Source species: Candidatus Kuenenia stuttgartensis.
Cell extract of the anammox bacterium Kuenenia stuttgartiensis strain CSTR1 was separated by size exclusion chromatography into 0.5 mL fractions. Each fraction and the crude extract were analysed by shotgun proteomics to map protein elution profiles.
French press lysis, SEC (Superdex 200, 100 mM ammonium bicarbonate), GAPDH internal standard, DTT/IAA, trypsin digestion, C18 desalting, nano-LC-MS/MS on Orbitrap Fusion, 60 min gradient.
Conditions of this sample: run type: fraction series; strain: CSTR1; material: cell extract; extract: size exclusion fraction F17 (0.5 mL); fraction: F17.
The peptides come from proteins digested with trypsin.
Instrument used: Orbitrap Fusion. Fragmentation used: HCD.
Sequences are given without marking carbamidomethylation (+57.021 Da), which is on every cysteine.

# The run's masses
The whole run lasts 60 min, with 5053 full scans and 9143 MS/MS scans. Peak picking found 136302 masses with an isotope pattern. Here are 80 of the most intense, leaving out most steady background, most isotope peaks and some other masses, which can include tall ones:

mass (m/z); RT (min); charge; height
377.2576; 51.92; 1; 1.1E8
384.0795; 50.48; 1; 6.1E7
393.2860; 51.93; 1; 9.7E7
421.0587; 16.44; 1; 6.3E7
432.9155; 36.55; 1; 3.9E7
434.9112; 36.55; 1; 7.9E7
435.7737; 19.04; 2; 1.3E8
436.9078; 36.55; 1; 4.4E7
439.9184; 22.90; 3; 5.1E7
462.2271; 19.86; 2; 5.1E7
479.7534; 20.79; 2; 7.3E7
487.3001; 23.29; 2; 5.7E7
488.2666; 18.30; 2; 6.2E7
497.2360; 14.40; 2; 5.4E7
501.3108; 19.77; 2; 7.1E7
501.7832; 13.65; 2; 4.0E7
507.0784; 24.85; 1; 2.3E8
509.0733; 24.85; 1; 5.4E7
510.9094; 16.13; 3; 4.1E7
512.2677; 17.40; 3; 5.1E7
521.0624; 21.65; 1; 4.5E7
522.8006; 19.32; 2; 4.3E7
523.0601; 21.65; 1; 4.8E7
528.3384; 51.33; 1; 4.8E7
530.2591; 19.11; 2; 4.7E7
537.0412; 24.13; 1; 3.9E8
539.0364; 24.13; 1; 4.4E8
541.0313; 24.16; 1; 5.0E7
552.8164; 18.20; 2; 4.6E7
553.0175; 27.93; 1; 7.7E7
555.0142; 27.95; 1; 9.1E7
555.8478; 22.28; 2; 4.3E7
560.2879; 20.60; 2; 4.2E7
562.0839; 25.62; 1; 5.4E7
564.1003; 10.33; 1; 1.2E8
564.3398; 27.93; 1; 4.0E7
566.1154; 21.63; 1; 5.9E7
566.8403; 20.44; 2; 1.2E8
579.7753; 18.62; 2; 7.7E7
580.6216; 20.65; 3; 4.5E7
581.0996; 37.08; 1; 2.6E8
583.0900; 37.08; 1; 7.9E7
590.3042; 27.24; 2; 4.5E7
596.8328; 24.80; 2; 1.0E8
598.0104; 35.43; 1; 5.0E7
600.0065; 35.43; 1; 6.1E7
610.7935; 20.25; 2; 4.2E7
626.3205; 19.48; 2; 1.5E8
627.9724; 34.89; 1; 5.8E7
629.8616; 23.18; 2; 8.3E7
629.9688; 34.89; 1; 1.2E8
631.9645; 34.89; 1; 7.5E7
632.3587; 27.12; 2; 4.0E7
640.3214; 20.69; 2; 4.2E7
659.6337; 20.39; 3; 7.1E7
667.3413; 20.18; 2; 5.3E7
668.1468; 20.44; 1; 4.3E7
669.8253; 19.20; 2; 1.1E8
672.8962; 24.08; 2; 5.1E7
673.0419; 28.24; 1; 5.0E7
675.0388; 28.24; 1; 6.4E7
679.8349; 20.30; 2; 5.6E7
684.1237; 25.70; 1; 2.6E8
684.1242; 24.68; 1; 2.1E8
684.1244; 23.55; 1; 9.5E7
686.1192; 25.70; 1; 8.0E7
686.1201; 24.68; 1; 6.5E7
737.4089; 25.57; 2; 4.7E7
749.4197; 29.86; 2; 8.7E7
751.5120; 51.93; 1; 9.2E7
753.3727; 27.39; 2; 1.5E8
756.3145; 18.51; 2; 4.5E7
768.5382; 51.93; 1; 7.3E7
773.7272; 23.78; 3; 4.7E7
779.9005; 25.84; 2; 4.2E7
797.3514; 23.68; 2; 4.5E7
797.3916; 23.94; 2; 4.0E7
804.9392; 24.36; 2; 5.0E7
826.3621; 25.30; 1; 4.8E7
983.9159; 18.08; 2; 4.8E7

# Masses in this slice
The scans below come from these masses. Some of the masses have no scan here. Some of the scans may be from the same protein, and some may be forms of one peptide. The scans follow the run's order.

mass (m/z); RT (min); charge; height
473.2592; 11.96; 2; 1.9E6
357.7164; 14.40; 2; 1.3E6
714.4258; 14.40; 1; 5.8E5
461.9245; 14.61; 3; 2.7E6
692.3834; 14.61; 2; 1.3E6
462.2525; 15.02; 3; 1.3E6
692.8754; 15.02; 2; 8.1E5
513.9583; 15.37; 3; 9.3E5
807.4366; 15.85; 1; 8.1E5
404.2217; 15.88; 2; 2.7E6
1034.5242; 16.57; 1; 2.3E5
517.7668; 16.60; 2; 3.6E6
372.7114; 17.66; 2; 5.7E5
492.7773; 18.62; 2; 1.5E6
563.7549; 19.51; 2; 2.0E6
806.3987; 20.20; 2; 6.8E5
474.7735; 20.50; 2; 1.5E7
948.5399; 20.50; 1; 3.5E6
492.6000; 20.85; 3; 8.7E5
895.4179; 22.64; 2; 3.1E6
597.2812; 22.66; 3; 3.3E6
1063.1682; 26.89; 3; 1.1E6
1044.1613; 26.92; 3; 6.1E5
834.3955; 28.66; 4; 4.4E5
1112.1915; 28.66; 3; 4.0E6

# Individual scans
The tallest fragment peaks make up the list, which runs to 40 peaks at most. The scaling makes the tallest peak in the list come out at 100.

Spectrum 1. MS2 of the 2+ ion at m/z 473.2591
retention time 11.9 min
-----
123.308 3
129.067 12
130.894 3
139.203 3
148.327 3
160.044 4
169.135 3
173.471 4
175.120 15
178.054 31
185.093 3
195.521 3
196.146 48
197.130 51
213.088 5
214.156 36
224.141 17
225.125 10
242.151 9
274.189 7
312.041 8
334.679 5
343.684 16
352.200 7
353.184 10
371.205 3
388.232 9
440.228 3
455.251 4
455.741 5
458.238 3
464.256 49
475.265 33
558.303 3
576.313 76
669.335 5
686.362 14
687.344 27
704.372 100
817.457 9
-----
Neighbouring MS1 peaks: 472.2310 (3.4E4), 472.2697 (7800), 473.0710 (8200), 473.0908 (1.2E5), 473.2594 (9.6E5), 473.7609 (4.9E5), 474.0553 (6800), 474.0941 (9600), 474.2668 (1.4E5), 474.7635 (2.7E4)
What each peak is: y1+ +R 175.120, y2+ +V 274.189, y3+ +N 388.232, y4+ +S 475.265, y5+ +T 576.313, y6+ +Q 704.372, y7+ +I 817.457, b2+ +QI 242.151, y3-NH3+ 371.205, y4-NH3+ 458.238, y5-H2O+ 558.303, y6-H2O+ 686.362, y6-NH3+ 687.344, y6-H2O++ 343.684, b2-H2O+ 224.141, b2-NH3+ 225.125, b3-H2O+ 352.200, b3-NH3+ 353.184, a2+ 214.156, precursor-H2O++ 464.256
Top hit: QIQTSNVR
Confidence in the match: 99%
From: TldD protein, part of proposed TldE/TldD proteolytic complex (KsCSTR_43030, Q1PX64, Kuenenia stuttgartiensis)

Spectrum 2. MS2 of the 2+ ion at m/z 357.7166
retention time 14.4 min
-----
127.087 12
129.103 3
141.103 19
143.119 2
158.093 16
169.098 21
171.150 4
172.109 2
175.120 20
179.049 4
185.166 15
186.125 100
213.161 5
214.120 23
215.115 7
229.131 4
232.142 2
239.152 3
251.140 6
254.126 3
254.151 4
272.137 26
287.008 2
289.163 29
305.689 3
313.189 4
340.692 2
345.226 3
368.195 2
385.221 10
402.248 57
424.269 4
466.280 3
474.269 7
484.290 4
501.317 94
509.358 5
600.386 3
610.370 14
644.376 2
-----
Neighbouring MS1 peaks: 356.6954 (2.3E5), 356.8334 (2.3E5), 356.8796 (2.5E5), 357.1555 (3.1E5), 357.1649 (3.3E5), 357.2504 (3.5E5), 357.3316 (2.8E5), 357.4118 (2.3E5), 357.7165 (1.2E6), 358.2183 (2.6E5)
What each peak is: y1+ +R 175.120, y2+ +G 232.142, y3+ +G 289.163, y4+ +I 402.248, y5+ +V 501.317, y6+ +V 600.386, b2+ +NV 214.120, b3+ +V 313.189, y1-NH3+ 158.093, y2-NH3+ 215.115, y3-NH3+ 272.137, y4-NH3+ 385.221, y5-NH3+ 484.290, a2+ 186.125, int VI-CO 185.166, int VI 213.161
Top hit: NVVIGGR
Confidence in the match: 99%
From: TldD protein, part of proposed TldE/TldD proteolytic complex (KsCSTR_43030, Q1PX64, Kuenenia stuttgartiensis)

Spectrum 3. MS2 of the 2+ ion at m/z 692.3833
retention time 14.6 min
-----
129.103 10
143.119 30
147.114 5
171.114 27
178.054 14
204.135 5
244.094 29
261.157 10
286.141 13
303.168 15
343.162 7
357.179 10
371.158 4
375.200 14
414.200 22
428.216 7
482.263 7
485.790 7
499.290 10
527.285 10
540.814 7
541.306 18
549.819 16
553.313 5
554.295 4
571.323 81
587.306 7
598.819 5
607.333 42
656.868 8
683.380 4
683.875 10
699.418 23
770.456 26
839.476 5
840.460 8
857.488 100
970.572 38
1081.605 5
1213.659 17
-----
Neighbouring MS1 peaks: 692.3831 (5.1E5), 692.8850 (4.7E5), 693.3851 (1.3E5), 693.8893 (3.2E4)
What each peak is: y1+ +K 147.114, y2+ +G 204.135, y3+ +G 261.157, y4+ +N 375.200, y6+ +PV 571.323, y7+ +K 699.418, y8+ +A 770.456, y9+ +S 857.488, y10+ +L 970.572, y10++ 485.790, y11++ +Q 549.819, y12+ +D 1213.659, y12++ 607.333, y13++ +V 656.868, b2+ +AV 171.114, b3+ +D 286.141, b4+ +Q 414.200, b5+ +L 527.285, y1-H2O+ 129.103, y6-NH3+ 554.295, y9-H2O+ 839.476, y9-NH3+ 840.460, y11-NH3+ 1081.605, y11-H2O++ 540.814, y11-NH3++ 541.306, y12-NH3++ 598.819, a2+ 143.119, a5+ 499.290, precursor-H2O++ 683.380, precursor-NH3++ 683.875, int DQ 244.094, int VDQ 343.162, int DQL 357.179
Top hit: AVDQLSAKPVNGGK
Confidence in the match: 99%
From: TldD protein, part of proposed TldE/TldD proteolytic complex (KsCSTR_43030, Q1PX64, Kuenenia stuttgartiensis)

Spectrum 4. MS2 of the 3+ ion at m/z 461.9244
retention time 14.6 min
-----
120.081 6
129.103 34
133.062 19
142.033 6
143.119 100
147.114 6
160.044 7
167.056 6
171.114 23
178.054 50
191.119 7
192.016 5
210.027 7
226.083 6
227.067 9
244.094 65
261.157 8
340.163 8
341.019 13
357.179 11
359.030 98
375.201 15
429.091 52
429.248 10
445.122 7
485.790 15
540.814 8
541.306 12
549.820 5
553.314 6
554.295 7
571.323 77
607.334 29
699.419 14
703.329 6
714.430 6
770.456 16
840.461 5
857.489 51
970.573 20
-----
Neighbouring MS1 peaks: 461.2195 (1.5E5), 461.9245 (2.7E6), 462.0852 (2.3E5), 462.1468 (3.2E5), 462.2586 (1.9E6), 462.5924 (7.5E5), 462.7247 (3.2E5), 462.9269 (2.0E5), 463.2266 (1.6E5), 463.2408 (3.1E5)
Same neutral mass as scan 3, at another charge and at about the same time. Shared peaks include that scan's y6+, y7+, y8+, y9+, y10+, y10++, y11++ and y12++.
What each peak is: y1+ +K 147.114, y3+ +GG 261.157, y4+ +N 375.201, y6+ +PV 571.323, y7+ +K 699.419, y8+ +A 770.456, y9+ +S 857.489, y9++ 429.248, y10+ +L 970.573, y10++ 485.790, y11++ +Q 549.820, y12++ +D 607.334, b2+ +AV 171.114, y1-H2O+ 129.103, y6-NH3+ 554.295, y9-NH3+ 840.461, y11-H2O++ 540.814, y11-NH3++ 541.306, a2+ 143.119, int DQ 244.094, int DQL 357.179
Top hit: AVDQLSAKPVNGGK
Confidence in the match: 99%
From: TldD protein, part of proposed TldE/TldD proteolytic complex (KsCSTR_43030, Q1PX64, Kuenenia stuttgartiensis)

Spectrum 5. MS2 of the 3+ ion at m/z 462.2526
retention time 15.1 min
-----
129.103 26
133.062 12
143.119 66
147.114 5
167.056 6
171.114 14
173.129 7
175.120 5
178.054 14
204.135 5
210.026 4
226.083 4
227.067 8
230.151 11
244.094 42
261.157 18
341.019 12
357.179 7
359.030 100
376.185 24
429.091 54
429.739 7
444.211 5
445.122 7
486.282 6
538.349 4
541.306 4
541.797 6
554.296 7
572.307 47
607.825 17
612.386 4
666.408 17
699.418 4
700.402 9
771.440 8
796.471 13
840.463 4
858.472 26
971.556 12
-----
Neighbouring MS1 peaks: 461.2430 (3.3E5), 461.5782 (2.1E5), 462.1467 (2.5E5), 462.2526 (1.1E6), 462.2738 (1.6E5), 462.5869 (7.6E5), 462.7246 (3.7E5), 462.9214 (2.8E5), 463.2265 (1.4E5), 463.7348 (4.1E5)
Compared with scan 3, this peptide measures about 0.98 Da heavier. The peaks in common include scan 3's b2+, y1+, y2+ and y3+. Moved by the same mass: that scan's y4+ to 376.185, y6+ to 572.307, y7+ to 700.402, y8+ to 771.440, y9+ to 858.472.
What each peak is: y1+ +K 147.114, y2+ +G 204.135, y3+ +G 261.157, y4+ +N[Deamidated] 376.185, y6+ +PV 572.307, y7+ +K 700.402, y8+ +A 771.440, y9+ +S 858.472, y9++ 429.739, y10+ +L 971.556, y10++ 486.282, y12++ +DQ 607.825, b2+ +AV 171.114, y1-H2O+ 129.103, y9-H2O+ 840.463, y11-H2O++ 541.306, y11-NH3++ 541.797, b11-NH3++ 554.296, a2+ 143.119, int DQ 244.094, int DQL 357.179, int DQLS 444.211
Top hit: AVDQLSAKPVN[Deamidated]GGK
Confidence in the match: 99%
From: TldD protein, part of proposed TldE/TldD proteolytic complex (KsCSTR_43030, Q1PX64, Kuenenia stuttgartiensis)

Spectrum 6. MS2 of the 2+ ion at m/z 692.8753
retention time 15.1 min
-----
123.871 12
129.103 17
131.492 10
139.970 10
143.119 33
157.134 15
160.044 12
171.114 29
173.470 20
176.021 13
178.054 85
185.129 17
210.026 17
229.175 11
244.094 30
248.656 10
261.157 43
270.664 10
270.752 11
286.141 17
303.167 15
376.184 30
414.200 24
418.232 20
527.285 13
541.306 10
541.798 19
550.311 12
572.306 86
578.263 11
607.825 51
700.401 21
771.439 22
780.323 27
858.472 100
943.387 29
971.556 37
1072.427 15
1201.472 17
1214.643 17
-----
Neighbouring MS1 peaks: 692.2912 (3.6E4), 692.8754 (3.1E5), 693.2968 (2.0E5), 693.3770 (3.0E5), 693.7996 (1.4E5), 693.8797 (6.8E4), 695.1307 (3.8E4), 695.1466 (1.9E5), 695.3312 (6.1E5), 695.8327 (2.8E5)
The same neutral mass as scan 5, in a different charge state and at about the same time. The peaks in common include that scan's y3+, y4+, y6+, y7+, y8+, y9+, y10+ and y12++.
What each peak is: y3+ +GGK 261.157, y4+ +N[Deamidated] 376.184, y6+ +PV 572.306, y7+ +K 700.401, y8+ +A 771.439, y9+ +S 858.472, y10+ +L 971.556, y11++ +Q 550.311, y12+ +D 1214.643, y12++ 607.825, b2+ +AV 171.114, b3+ +D 286.141, b4+ +Q 414.200, b5+ +L 527.285, y1-H2O+ 129.103, y11-H2O++ 541.306, y11-NH3++ 541.798, a2+ 143.119, int DQ 244.094
Top hit: AVDQLSAKPVN[Deamidated]GGK
Confidence in the match: 99%
From: TldD protein, part of proposed TldE/TldD proteolytic complex (KsCSTR_43030, Q1PX64, Kuenenia stuttgartiensis)

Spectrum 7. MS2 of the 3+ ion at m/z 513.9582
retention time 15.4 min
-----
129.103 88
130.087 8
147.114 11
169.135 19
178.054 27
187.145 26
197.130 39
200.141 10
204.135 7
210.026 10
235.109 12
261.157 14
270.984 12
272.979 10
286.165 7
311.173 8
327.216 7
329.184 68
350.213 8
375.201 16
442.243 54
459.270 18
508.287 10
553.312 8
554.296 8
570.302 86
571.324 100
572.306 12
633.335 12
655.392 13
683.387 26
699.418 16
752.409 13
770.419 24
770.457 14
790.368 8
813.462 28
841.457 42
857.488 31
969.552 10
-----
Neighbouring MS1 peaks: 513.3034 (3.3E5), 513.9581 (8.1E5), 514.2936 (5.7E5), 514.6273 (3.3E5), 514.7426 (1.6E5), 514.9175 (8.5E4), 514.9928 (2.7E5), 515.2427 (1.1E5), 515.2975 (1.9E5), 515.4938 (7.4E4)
Compared with scan 3, the neutral mass is about 156.10 Da heavier. The peaks in common include that scan's y1+, y2+, y3+, y4+, y6+, y7+, y8+ and y9+. Shifted by that mass: that scan's b2+ to 327.216 (b3+ here), b3+ to 442.243 (b4+ here), b4+ to 570.302 (b5+ here), b5+ to 683.387 (b6+ here).
What each peak is: y1+ +K 147.114, y2+ +G 204.135, y3+ +G 261.157, y4+ +N 375.201, y6+ +PV 571.324, y6++ 286.165, y7+ +K 699.418, y7++ 350.213, y8+ +A 770.457, y9+ +S 857.488, b3+ +RAV 327.216, b4+ +D 442.243, b5+ +Q 570.302, b6+ +L 683.387, b7+ +S 770.419, b8+ +A 841.457, b9+ +K 969.552, y1-H2O+ 129.103, y1-NH3+ 130.087, y6-NH3+ 554.296, b7-H2O+ 752.409, a6+ 655.392, a8+ 813.462, precursor-NH3+++ 508.287, int PV-CO 169.135, int PV 197.130, int AK 200.141, int PVN 311.173, int QLS 329.184
Top hit: RAVDQLSAKPVNGGK
Confidence in the match: 99%
From: TldD protein, part of proposed TldE/TldD proteolytic complex (KsCSTR_43030, Q1PX64, Kuenenia stuttgartiensis)

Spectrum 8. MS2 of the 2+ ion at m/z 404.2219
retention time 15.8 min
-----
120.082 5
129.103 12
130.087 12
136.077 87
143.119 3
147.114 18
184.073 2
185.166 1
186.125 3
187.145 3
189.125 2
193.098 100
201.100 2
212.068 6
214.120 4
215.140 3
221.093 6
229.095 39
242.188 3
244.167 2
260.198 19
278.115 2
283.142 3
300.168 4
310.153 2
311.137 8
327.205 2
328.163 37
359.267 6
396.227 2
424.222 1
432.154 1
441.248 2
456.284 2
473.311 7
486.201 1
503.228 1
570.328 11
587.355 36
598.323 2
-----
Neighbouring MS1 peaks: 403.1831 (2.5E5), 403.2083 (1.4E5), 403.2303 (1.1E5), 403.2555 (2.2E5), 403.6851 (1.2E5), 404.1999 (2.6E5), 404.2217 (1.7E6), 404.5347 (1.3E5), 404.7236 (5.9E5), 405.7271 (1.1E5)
What each peak is: y1+ +K 147.114, y2+ +L 260.198, y3+ +V 359.267, y4+ +N 473.311, y5+ +N 587.355, b2+ +GY 221.093, y1-H2O+ 129.103, y1-NH3+ 130.087, y2-H2O+ 242.188, y4-NH3+ 456.284, y5-NH3+ 570.328, b4-NH3+ 432.154, a2+ 193.098, int NV-CO 186.125, int NN-CO 201.100, int NV 214.120, int NN 229.095, int YN 278.115, int NVL 327.205, int NNV 328.163, int NNVL 441.248, imm. Y 136.077
Top hit: GYNNVLK
Confidence in the match: 99%
From: TldD protein, part of proposed TldE/TldD proteolytic complex (KsCSTR_43030, Q1PX64, Kuenenia stuttgartiensis)

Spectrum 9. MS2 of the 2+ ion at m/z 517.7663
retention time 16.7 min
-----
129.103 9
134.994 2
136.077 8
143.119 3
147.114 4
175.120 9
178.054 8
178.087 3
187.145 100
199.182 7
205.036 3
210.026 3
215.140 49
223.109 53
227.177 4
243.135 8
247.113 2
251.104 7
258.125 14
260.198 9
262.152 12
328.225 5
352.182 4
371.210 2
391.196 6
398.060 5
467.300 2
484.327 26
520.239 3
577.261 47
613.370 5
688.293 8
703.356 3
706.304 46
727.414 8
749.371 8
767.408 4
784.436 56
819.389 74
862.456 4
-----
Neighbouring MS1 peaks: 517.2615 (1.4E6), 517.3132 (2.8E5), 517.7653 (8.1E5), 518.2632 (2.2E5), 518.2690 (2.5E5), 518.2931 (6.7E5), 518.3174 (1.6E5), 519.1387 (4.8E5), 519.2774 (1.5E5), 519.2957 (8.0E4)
What each peak is: y1+ +R 175.120, y4+ +PIV 484.327, y5+ +E 613.370, y6+ +N 727.414, y7+ +G 784.436, b2+ +SY 251.104, y4-NH3+ 467.300, y7-NH3+ 767.408, a2+ 223.109, imm. Y 136.077
Top hit: SYGNEPIVR
Confidence in the match: 95%
From: TldD protein, part of proposed TldE/TldD proteolytic complex (KsCSTR_43030, Q1PX64, Kuenenia stuttgartiensis)
Likely interfering peptide: TLLEGEESR (2+, m/z 517.26): b2+ 215.140, y2+ 262.152, b3+ 328.225, y3+ 391.196, y4+ 520.239, y5+ 577.261, y6+ 706.304, y7+ 819.389

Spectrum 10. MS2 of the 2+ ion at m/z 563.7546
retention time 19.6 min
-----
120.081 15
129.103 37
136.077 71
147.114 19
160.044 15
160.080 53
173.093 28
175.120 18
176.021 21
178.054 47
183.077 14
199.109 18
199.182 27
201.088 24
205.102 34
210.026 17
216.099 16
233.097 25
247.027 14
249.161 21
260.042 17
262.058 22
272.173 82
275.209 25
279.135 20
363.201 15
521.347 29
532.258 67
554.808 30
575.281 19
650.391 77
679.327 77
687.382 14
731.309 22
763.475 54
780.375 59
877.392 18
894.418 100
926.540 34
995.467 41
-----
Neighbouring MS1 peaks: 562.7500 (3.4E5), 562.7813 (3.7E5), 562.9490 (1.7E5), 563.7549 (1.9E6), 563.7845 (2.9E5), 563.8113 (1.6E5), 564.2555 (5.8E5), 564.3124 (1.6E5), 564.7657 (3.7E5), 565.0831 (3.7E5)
What each peak is: y1+ +R 175.120, y2+ +P 272.173, y4+ +ME 532.258, y5+ +F 679.327, y6+ +T 780.375, y7+ +N 894.418, y8+ +T 995.467, b2+ +MT 233.097, y7-NH3+ 877.392, a2+ 205.102, imm. F 120.081
Top hit: MTNTFMEPR
Confidence in the match: 99%
From: TldD protein, part of proposed TldE/TldD proteolytic complex (KsCSTR_43030, Q1PX64, Kuenenia stuttgartiensis)
Likely interfering peptide: EAYIEFVKK (2+, m/z 563.81): y1+ 147.114, b2+ 201.088, y2+ 275.209, y4+ 521.347, y5+ 650.391, y6+ 763.475, y7+ 926.540

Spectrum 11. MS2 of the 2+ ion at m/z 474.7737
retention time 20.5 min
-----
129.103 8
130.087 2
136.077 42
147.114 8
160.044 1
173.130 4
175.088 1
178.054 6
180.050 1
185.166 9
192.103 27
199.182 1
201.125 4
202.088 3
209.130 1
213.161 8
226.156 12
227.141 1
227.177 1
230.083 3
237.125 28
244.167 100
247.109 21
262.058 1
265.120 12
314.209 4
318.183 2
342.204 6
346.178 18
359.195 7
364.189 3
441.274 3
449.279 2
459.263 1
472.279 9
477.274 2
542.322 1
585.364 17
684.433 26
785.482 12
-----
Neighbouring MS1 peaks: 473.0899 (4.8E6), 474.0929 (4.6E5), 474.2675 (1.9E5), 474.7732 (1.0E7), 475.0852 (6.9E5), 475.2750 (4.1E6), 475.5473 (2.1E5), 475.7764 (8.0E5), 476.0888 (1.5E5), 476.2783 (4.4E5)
What each peak is: y1+ +K 147.114, y2+ +P 244.167, y3+ +D 359.195, y4+ +I 472.279, y5+ +I 585.364, y6+ +V 684.433, y7+ +T 785.482, b2+ +YT 265.120, b3+ +V 364.189, b4+ +I 477.274, y1-H2O+ 129.103, y1-NH3+ 130.087, y2-H2O+ 226.156, y2-NH3+ 227.141, b2-H2O+ 247.109, b3-H2O+ 346.178, b4-H2O+ 459.263, a2+ 237.125, a4+ 449.279, int TV-CO 173.130, int VI-CO 185.166, int II-CO 199.182, int TV 201.125, int VI 213.161, int II 227.177, int TVI 314.209, int IID 342.204, int VIID 441.274, imm. Y 136.077
Top hit: YTVIIDPK
Confidence in the match: 99%
From: TldD protein, part of proposed TldE/TldD proteolytic complex (KsCSTR_43030, Q1PX64, Kuenenia stuttgartiensis)

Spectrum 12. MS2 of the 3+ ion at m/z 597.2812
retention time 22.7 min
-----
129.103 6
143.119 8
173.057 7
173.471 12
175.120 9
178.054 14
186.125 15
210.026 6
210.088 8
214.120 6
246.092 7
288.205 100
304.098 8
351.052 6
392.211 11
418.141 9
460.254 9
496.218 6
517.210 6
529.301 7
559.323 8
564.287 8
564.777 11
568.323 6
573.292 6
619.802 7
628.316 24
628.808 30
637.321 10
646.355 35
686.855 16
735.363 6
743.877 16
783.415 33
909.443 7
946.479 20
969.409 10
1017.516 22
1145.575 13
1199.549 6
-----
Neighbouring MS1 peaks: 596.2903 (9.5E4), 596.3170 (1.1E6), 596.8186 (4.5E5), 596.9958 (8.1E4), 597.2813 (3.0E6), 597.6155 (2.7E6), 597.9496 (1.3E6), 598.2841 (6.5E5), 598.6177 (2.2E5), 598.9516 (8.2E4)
What each peak is: y1+ +R 175.120, y2+ +L 288.205, y4+ +GD 460.254, y5+ +V 559.323, y6+ +S 646.355, y7+ +H 783.415, y7++ 392.211, y8+ +Y 946.479, y9+ +A 1017.516, y10+ +Q 1145.575, y10++ 573.292, y11++ +Q 637.321, y12++ +V 686.855, y13++ +N 743.877, b2+ +DG 173.057, b3+ +M 304.098, b4+ +N 418.141, b5+ +V 517.210, y10-H2O++ 564.287, y10-NH3++ 564.777, y11-H2O++ 628.316, y11-NH3++ 628.808, y13-NH3++ 735.363, int NV-CO 186.125, int NV 214.120, int MN 246.092
Top hit: DGMNVQQAYHSVGDLR
Confidence in the match: 99%
From: TldD protein, part of proposed TldE/TldD proteolytic complex (KsCSTR_43030, Q1PX64, Kuenenia stuttgartiensis)

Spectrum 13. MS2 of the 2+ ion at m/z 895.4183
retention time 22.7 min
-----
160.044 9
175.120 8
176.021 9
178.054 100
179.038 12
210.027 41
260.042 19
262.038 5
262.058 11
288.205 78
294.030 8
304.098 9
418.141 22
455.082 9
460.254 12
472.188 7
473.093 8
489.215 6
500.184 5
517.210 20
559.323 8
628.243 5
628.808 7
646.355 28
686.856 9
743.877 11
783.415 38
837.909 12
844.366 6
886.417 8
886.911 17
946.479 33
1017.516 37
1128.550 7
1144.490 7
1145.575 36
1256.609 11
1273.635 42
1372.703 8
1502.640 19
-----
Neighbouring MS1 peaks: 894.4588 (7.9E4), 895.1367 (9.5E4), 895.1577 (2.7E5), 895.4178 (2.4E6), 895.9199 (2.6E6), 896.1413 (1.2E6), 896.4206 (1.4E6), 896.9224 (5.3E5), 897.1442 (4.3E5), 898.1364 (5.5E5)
The same neutral mass as scan 12, at another charge and at about the same time. The peaks in common include that scan's y5+, y6+, y7+, y8+, y9+, y10+, y12++ and y13++.
What each peak is: y1+ +R 175.120, y2+ +L 288.205, y4+ +GD 460.254, y5+ +V 559.323, y6+ +S 646.355, y7+ +H 783.415, y8+ +Y 946.479, y9+ +A 1017.516, y10+ +Q 1145.575, y11+ +Q 1273.635, y12+ +V 1372.703, y12++ 686.856, y13++ +N 743.877, y15++ +GM 837.909, b3+ +DGM 304.098, b4+ +N 418.141, b5+ +V 517.210, b8+ +QQA 844.366, b10+ +YH 1144.490, b14+ 1502.640, y10-NH3+ 1128.550, y11-NH3+ 1256.609, y11-NH3++ 628.808, b5-NH3+ 500.184, b6-NH3+ 628.243, a5+ 489.215, precursor-H2O++ 886.417, precursor-NH3++ 886.911
Top hit: DGMNVQQAYHSVGDLR
Confidence in the match: 99%
From: TldD protein, part of proposed TldE/TldD proteolytic complex (KsCSTR_43030, Q1PX64, Kuenenia stuttgartiensis)

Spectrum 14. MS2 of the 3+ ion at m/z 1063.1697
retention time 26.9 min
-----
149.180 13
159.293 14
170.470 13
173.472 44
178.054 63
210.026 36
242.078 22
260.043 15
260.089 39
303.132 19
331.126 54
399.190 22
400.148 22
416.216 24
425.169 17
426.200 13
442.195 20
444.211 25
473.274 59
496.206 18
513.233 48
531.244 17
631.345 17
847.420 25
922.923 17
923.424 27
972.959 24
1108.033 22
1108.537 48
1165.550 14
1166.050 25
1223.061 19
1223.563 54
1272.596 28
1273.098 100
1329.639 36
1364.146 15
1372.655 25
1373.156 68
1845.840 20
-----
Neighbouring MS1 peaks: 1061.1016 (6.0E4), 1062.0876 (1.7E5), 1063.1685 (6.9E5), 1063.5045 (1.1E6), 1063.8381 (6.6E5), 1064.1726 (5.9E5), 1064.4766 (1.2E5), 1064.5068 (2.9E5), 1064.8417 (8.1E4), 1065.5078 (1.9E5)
What each peak is: y4+ 473.274, y6+ +GT 631.345, y8+ +SE 847.420, y17++ 922.923, y21++ 1108.033, y22++ +D 1165.550, y23++ +D 1223.061, y24++ +V 1272.596, y26++ +SI 1372.655, b3+ +GSD 260.089, b4+ +A 331.126, b5+ +L 444.211, b6+ +S 531.244, y26-NH3++ 1364.146, b3-H2O+ 242.078, b5-H2O+ 426.200, b6-H2O+ 513.233, a4+ 303.132, a5+ 416.216, y17++ isotope 923.424, y21++ isotope 1108.537, y22++ isotope 1166.050, y23++ isotope 1223.563, y26++ isotope 1373.156
Top hit: GSDALSIVDDGTLVGEAGYNKYDSEGTPTQK
Confidence in the match: 90%
From: TldD protein, part of proposed TldE/TldD proteolytic complex (KsCSTR_43030, Q1PX64, Kuenenia stuttgartiensis)

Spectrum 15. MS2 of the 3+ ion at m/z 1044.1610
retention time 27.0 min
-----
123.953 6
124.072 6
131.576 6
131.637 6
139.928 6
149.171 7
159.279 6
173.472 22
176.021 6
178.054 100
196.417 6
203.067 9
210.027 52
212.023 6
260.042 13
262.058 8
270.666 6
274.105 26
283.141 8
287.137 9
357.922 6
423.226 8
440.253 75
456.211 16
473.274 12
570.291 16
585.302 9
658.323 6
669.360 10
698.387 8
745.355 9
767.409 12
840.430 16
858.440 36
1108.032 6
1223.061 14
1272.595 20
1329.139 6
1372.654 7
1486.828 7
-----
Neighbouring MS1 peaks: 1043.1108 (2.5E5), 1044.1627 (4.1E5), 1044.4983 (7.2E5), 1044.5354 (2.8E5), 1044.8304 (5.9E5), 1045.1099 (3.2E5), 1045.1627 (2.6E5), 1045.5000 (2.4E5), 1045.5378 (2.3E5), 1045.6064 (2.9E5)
Against scan 14, the neutral mass is about 57.03 Da lighter. The two peak together, so the shorter may have broken off the longer in the ion source. Recurring here: scan 14's y4+, y21++, y23++, y24++ and y26++. Shifted by that mass: that scan's b3+ to 203.067 (b2+ here), b4+ to 274.105 (b3+ here).
What each peak is: y4+ 473.274, y21++ 1108.032, y23++ +DD 1223.061, y24++ +V 1272.595, y25++ +I 1329.139, y26++ +S 1372.654, b2+ +SD 203.067, b3+ +A 274.105, b5-H2O+ 456.211
Top hit: SDALSIVDDGTLVGEAGYNKYDSEGTPTQK
Confidence in the match: 90%
From: TldD protein, part of proposed TldE/TldD proteolytic complex (KsCSTR_43030, Q1PX64, Kuenenia stuttgartiensis)

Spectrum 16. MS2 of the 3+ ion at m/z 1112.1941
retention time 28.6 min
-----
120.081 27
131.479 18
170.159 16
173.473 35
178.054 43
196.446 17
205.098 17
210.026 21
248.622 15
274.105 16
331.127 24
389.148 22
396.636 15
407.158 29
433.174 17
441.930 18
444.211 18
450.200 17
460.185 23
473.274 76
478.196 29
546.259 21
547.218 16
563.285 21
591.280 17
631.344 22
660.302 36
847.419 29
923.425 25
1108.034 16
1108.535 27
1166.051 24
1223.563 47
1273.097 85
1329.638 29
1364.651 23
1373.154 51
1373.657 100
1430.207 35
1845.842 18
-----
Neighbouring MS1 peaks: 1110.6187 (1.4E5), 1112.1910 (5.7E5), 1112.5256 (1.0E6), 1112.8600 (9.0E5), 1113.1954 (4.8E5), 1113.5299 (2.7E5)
Relative to scan 14, this peptide measures about 147.07 Da heavier. The peaks in common include that scan's y4+, y6+, y8+ and y21++. Moved by the same mass: that scan's b3+ to 407.158 (b4+ here), b4+ to 478.196 (b5+ here), b5+ to 591.280 (b6+ here).
What each peak is: y4+ 473.274, y6+ +GT 631.344, y8+ +SE 847.419, y21++ 1108.034, b2+ +FG 205.098, b4+ +SD 407.158, b5+ +A 478.196, b6+ +L 591.280, b4-H2O+ 389.148, b5-H2O+ 460.185, b7-H2O+ 660.302, b14-H2O+ 1373.657, a5+ 450.200, a6+ 563.285, int SDA 274.105, int GSDA 331.127, imm. F 120.081, y21++ isotope 1108.535
Top hit: FGSDALSIVDDGTLVGEAGYNKYDSEGTPTQK
Confidence in the match: 90%
From: TldD protein, part of proposed TldE/TldD proteolytic complex (KsCSTR_43030, Q1PX64, Kuenenia stuttgartiensis)

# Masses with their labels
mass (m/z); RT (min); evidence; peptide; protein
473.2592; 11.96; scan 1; QIQTSNVR; TldD protein, part of proposed TldE/TldD proteolytic complex (Q1PX64)
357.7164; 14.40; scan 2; NVVIGGR; TldD protein, part of proposed TldE/TldD proteolytic complex (Q1PX64)
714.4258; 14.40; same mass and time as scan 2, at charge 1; NVVIGGR; TldD protein, part of proposed TldE/TldD proteolytic complex (Q1PX64)
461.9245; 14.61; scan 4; AVDQLSAKPVNGGK; TldD protein, part of proposed TldE/TldD proteolytic complex (Q1PX64)
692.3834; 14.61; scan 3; AVDQLSAKPVNGGK; TldD protein, part of proposed TldE/TldD proteolytic complex (Q1PX64)
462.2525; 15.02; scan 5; AVDQLSAKPVN[Deamidated]GGK; TldD protein, part of proposed TldE/TldD proteolytic complex (Q1PX64)
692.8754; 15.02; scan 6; AVDQLSAKPVN[Deamidated]GGK; TldD protein, part of proposed TldE/TldD proteolytic complex (Q1PX64)
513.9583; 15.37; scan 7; RAVDQLSAKPVNGGK; TldD protein, part of proposed TldE/TldD proteolytic complex (Q1PX64)
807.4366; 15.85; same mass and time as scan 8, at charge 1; GYNNVLK; TldD protein, part of proposed TldE/TldD proteolytic complex (Q1PX64)
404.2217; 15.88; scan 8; GYNNVLK; TldD protein, part of proposed TldE/TldD proteolytic complex (Q1PX64)
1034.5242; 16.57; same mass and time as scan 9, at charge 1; SYGNEPIVR; TldD protein, part of proposed TldE/TldD proteolytic complex (Q1PX64)
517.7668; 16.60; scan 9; SYGNEPIVR; TldD protein, part of proposed TldE/TldD proteolytic complex (Q1PX64)
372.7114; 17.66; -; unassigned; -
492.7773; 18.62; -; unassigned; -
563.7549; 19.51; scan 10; MTNTFMEPR; TldD protein, part of proposed TldE/TldD proteolytic complex (Q1PX64)
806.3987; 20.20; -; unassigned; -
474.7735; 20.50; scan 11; YTVIIDPK; TldD protein, part of proposed TldE/TldD proteolytic complex (Q1PX64)
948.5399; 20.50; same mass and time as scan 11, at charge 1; YTVIIDPK; TldD protein, part of proposed TldE/TldD proteolytic complex (Q1PX64)
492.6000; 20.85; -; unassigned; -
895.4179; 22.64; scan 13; DGMNVQQAYHSVGDLR; TldD protein, part of proposed TldE/TldD proteolytic complex (Q1PX64)
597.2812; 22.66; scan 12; DGMNVQQAYHSVGDLR; TldD protein, part of proposed TldE/TldD proteolytic complex (Q1PX64)
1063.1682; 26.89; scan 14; GSDALSIVDDGTLVGEAGYNKYDSEGTPTQK; TldD protein, part of proposed TldE/TldD proteolytic complex (Q1PX64)
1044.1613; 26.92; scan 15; SDALSIVDDGTLVGEAGYNKYDSEGTPTQK; TldD protein, part of proposed TldE/TldD proteolytic complex (Q1PX64)
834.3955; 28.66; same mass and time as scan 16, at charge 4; FGSDALSIVDDGTLVGEAGYNKYDSEGTPTQK; TldD protein, part of proposed TldE/TldD proteolytic complex (Q1PX64)
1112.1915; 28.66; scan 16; FGSDALSIVDDGTLVGEAGYNKYDSEGTPTQK; TldD protein, part of proposed TldE/TldD proteolytic complex (Q1PX64)

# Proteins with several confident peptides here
- Scans 1, 2, 3, 4, 5, 6, 7, 8, 9, 10, 11, 12, 13, 14, 15 and 16: 12 peptides of TldD protein, part of proposed TldE/TldD proteolytic complex (KsCSTR_43030, Q1PX64, Kuenenia stuttgartiensis). These scans cover residues 131-138, 173-195, 206-228, 263-294, 328-345 and 447-453 of its 453 residues.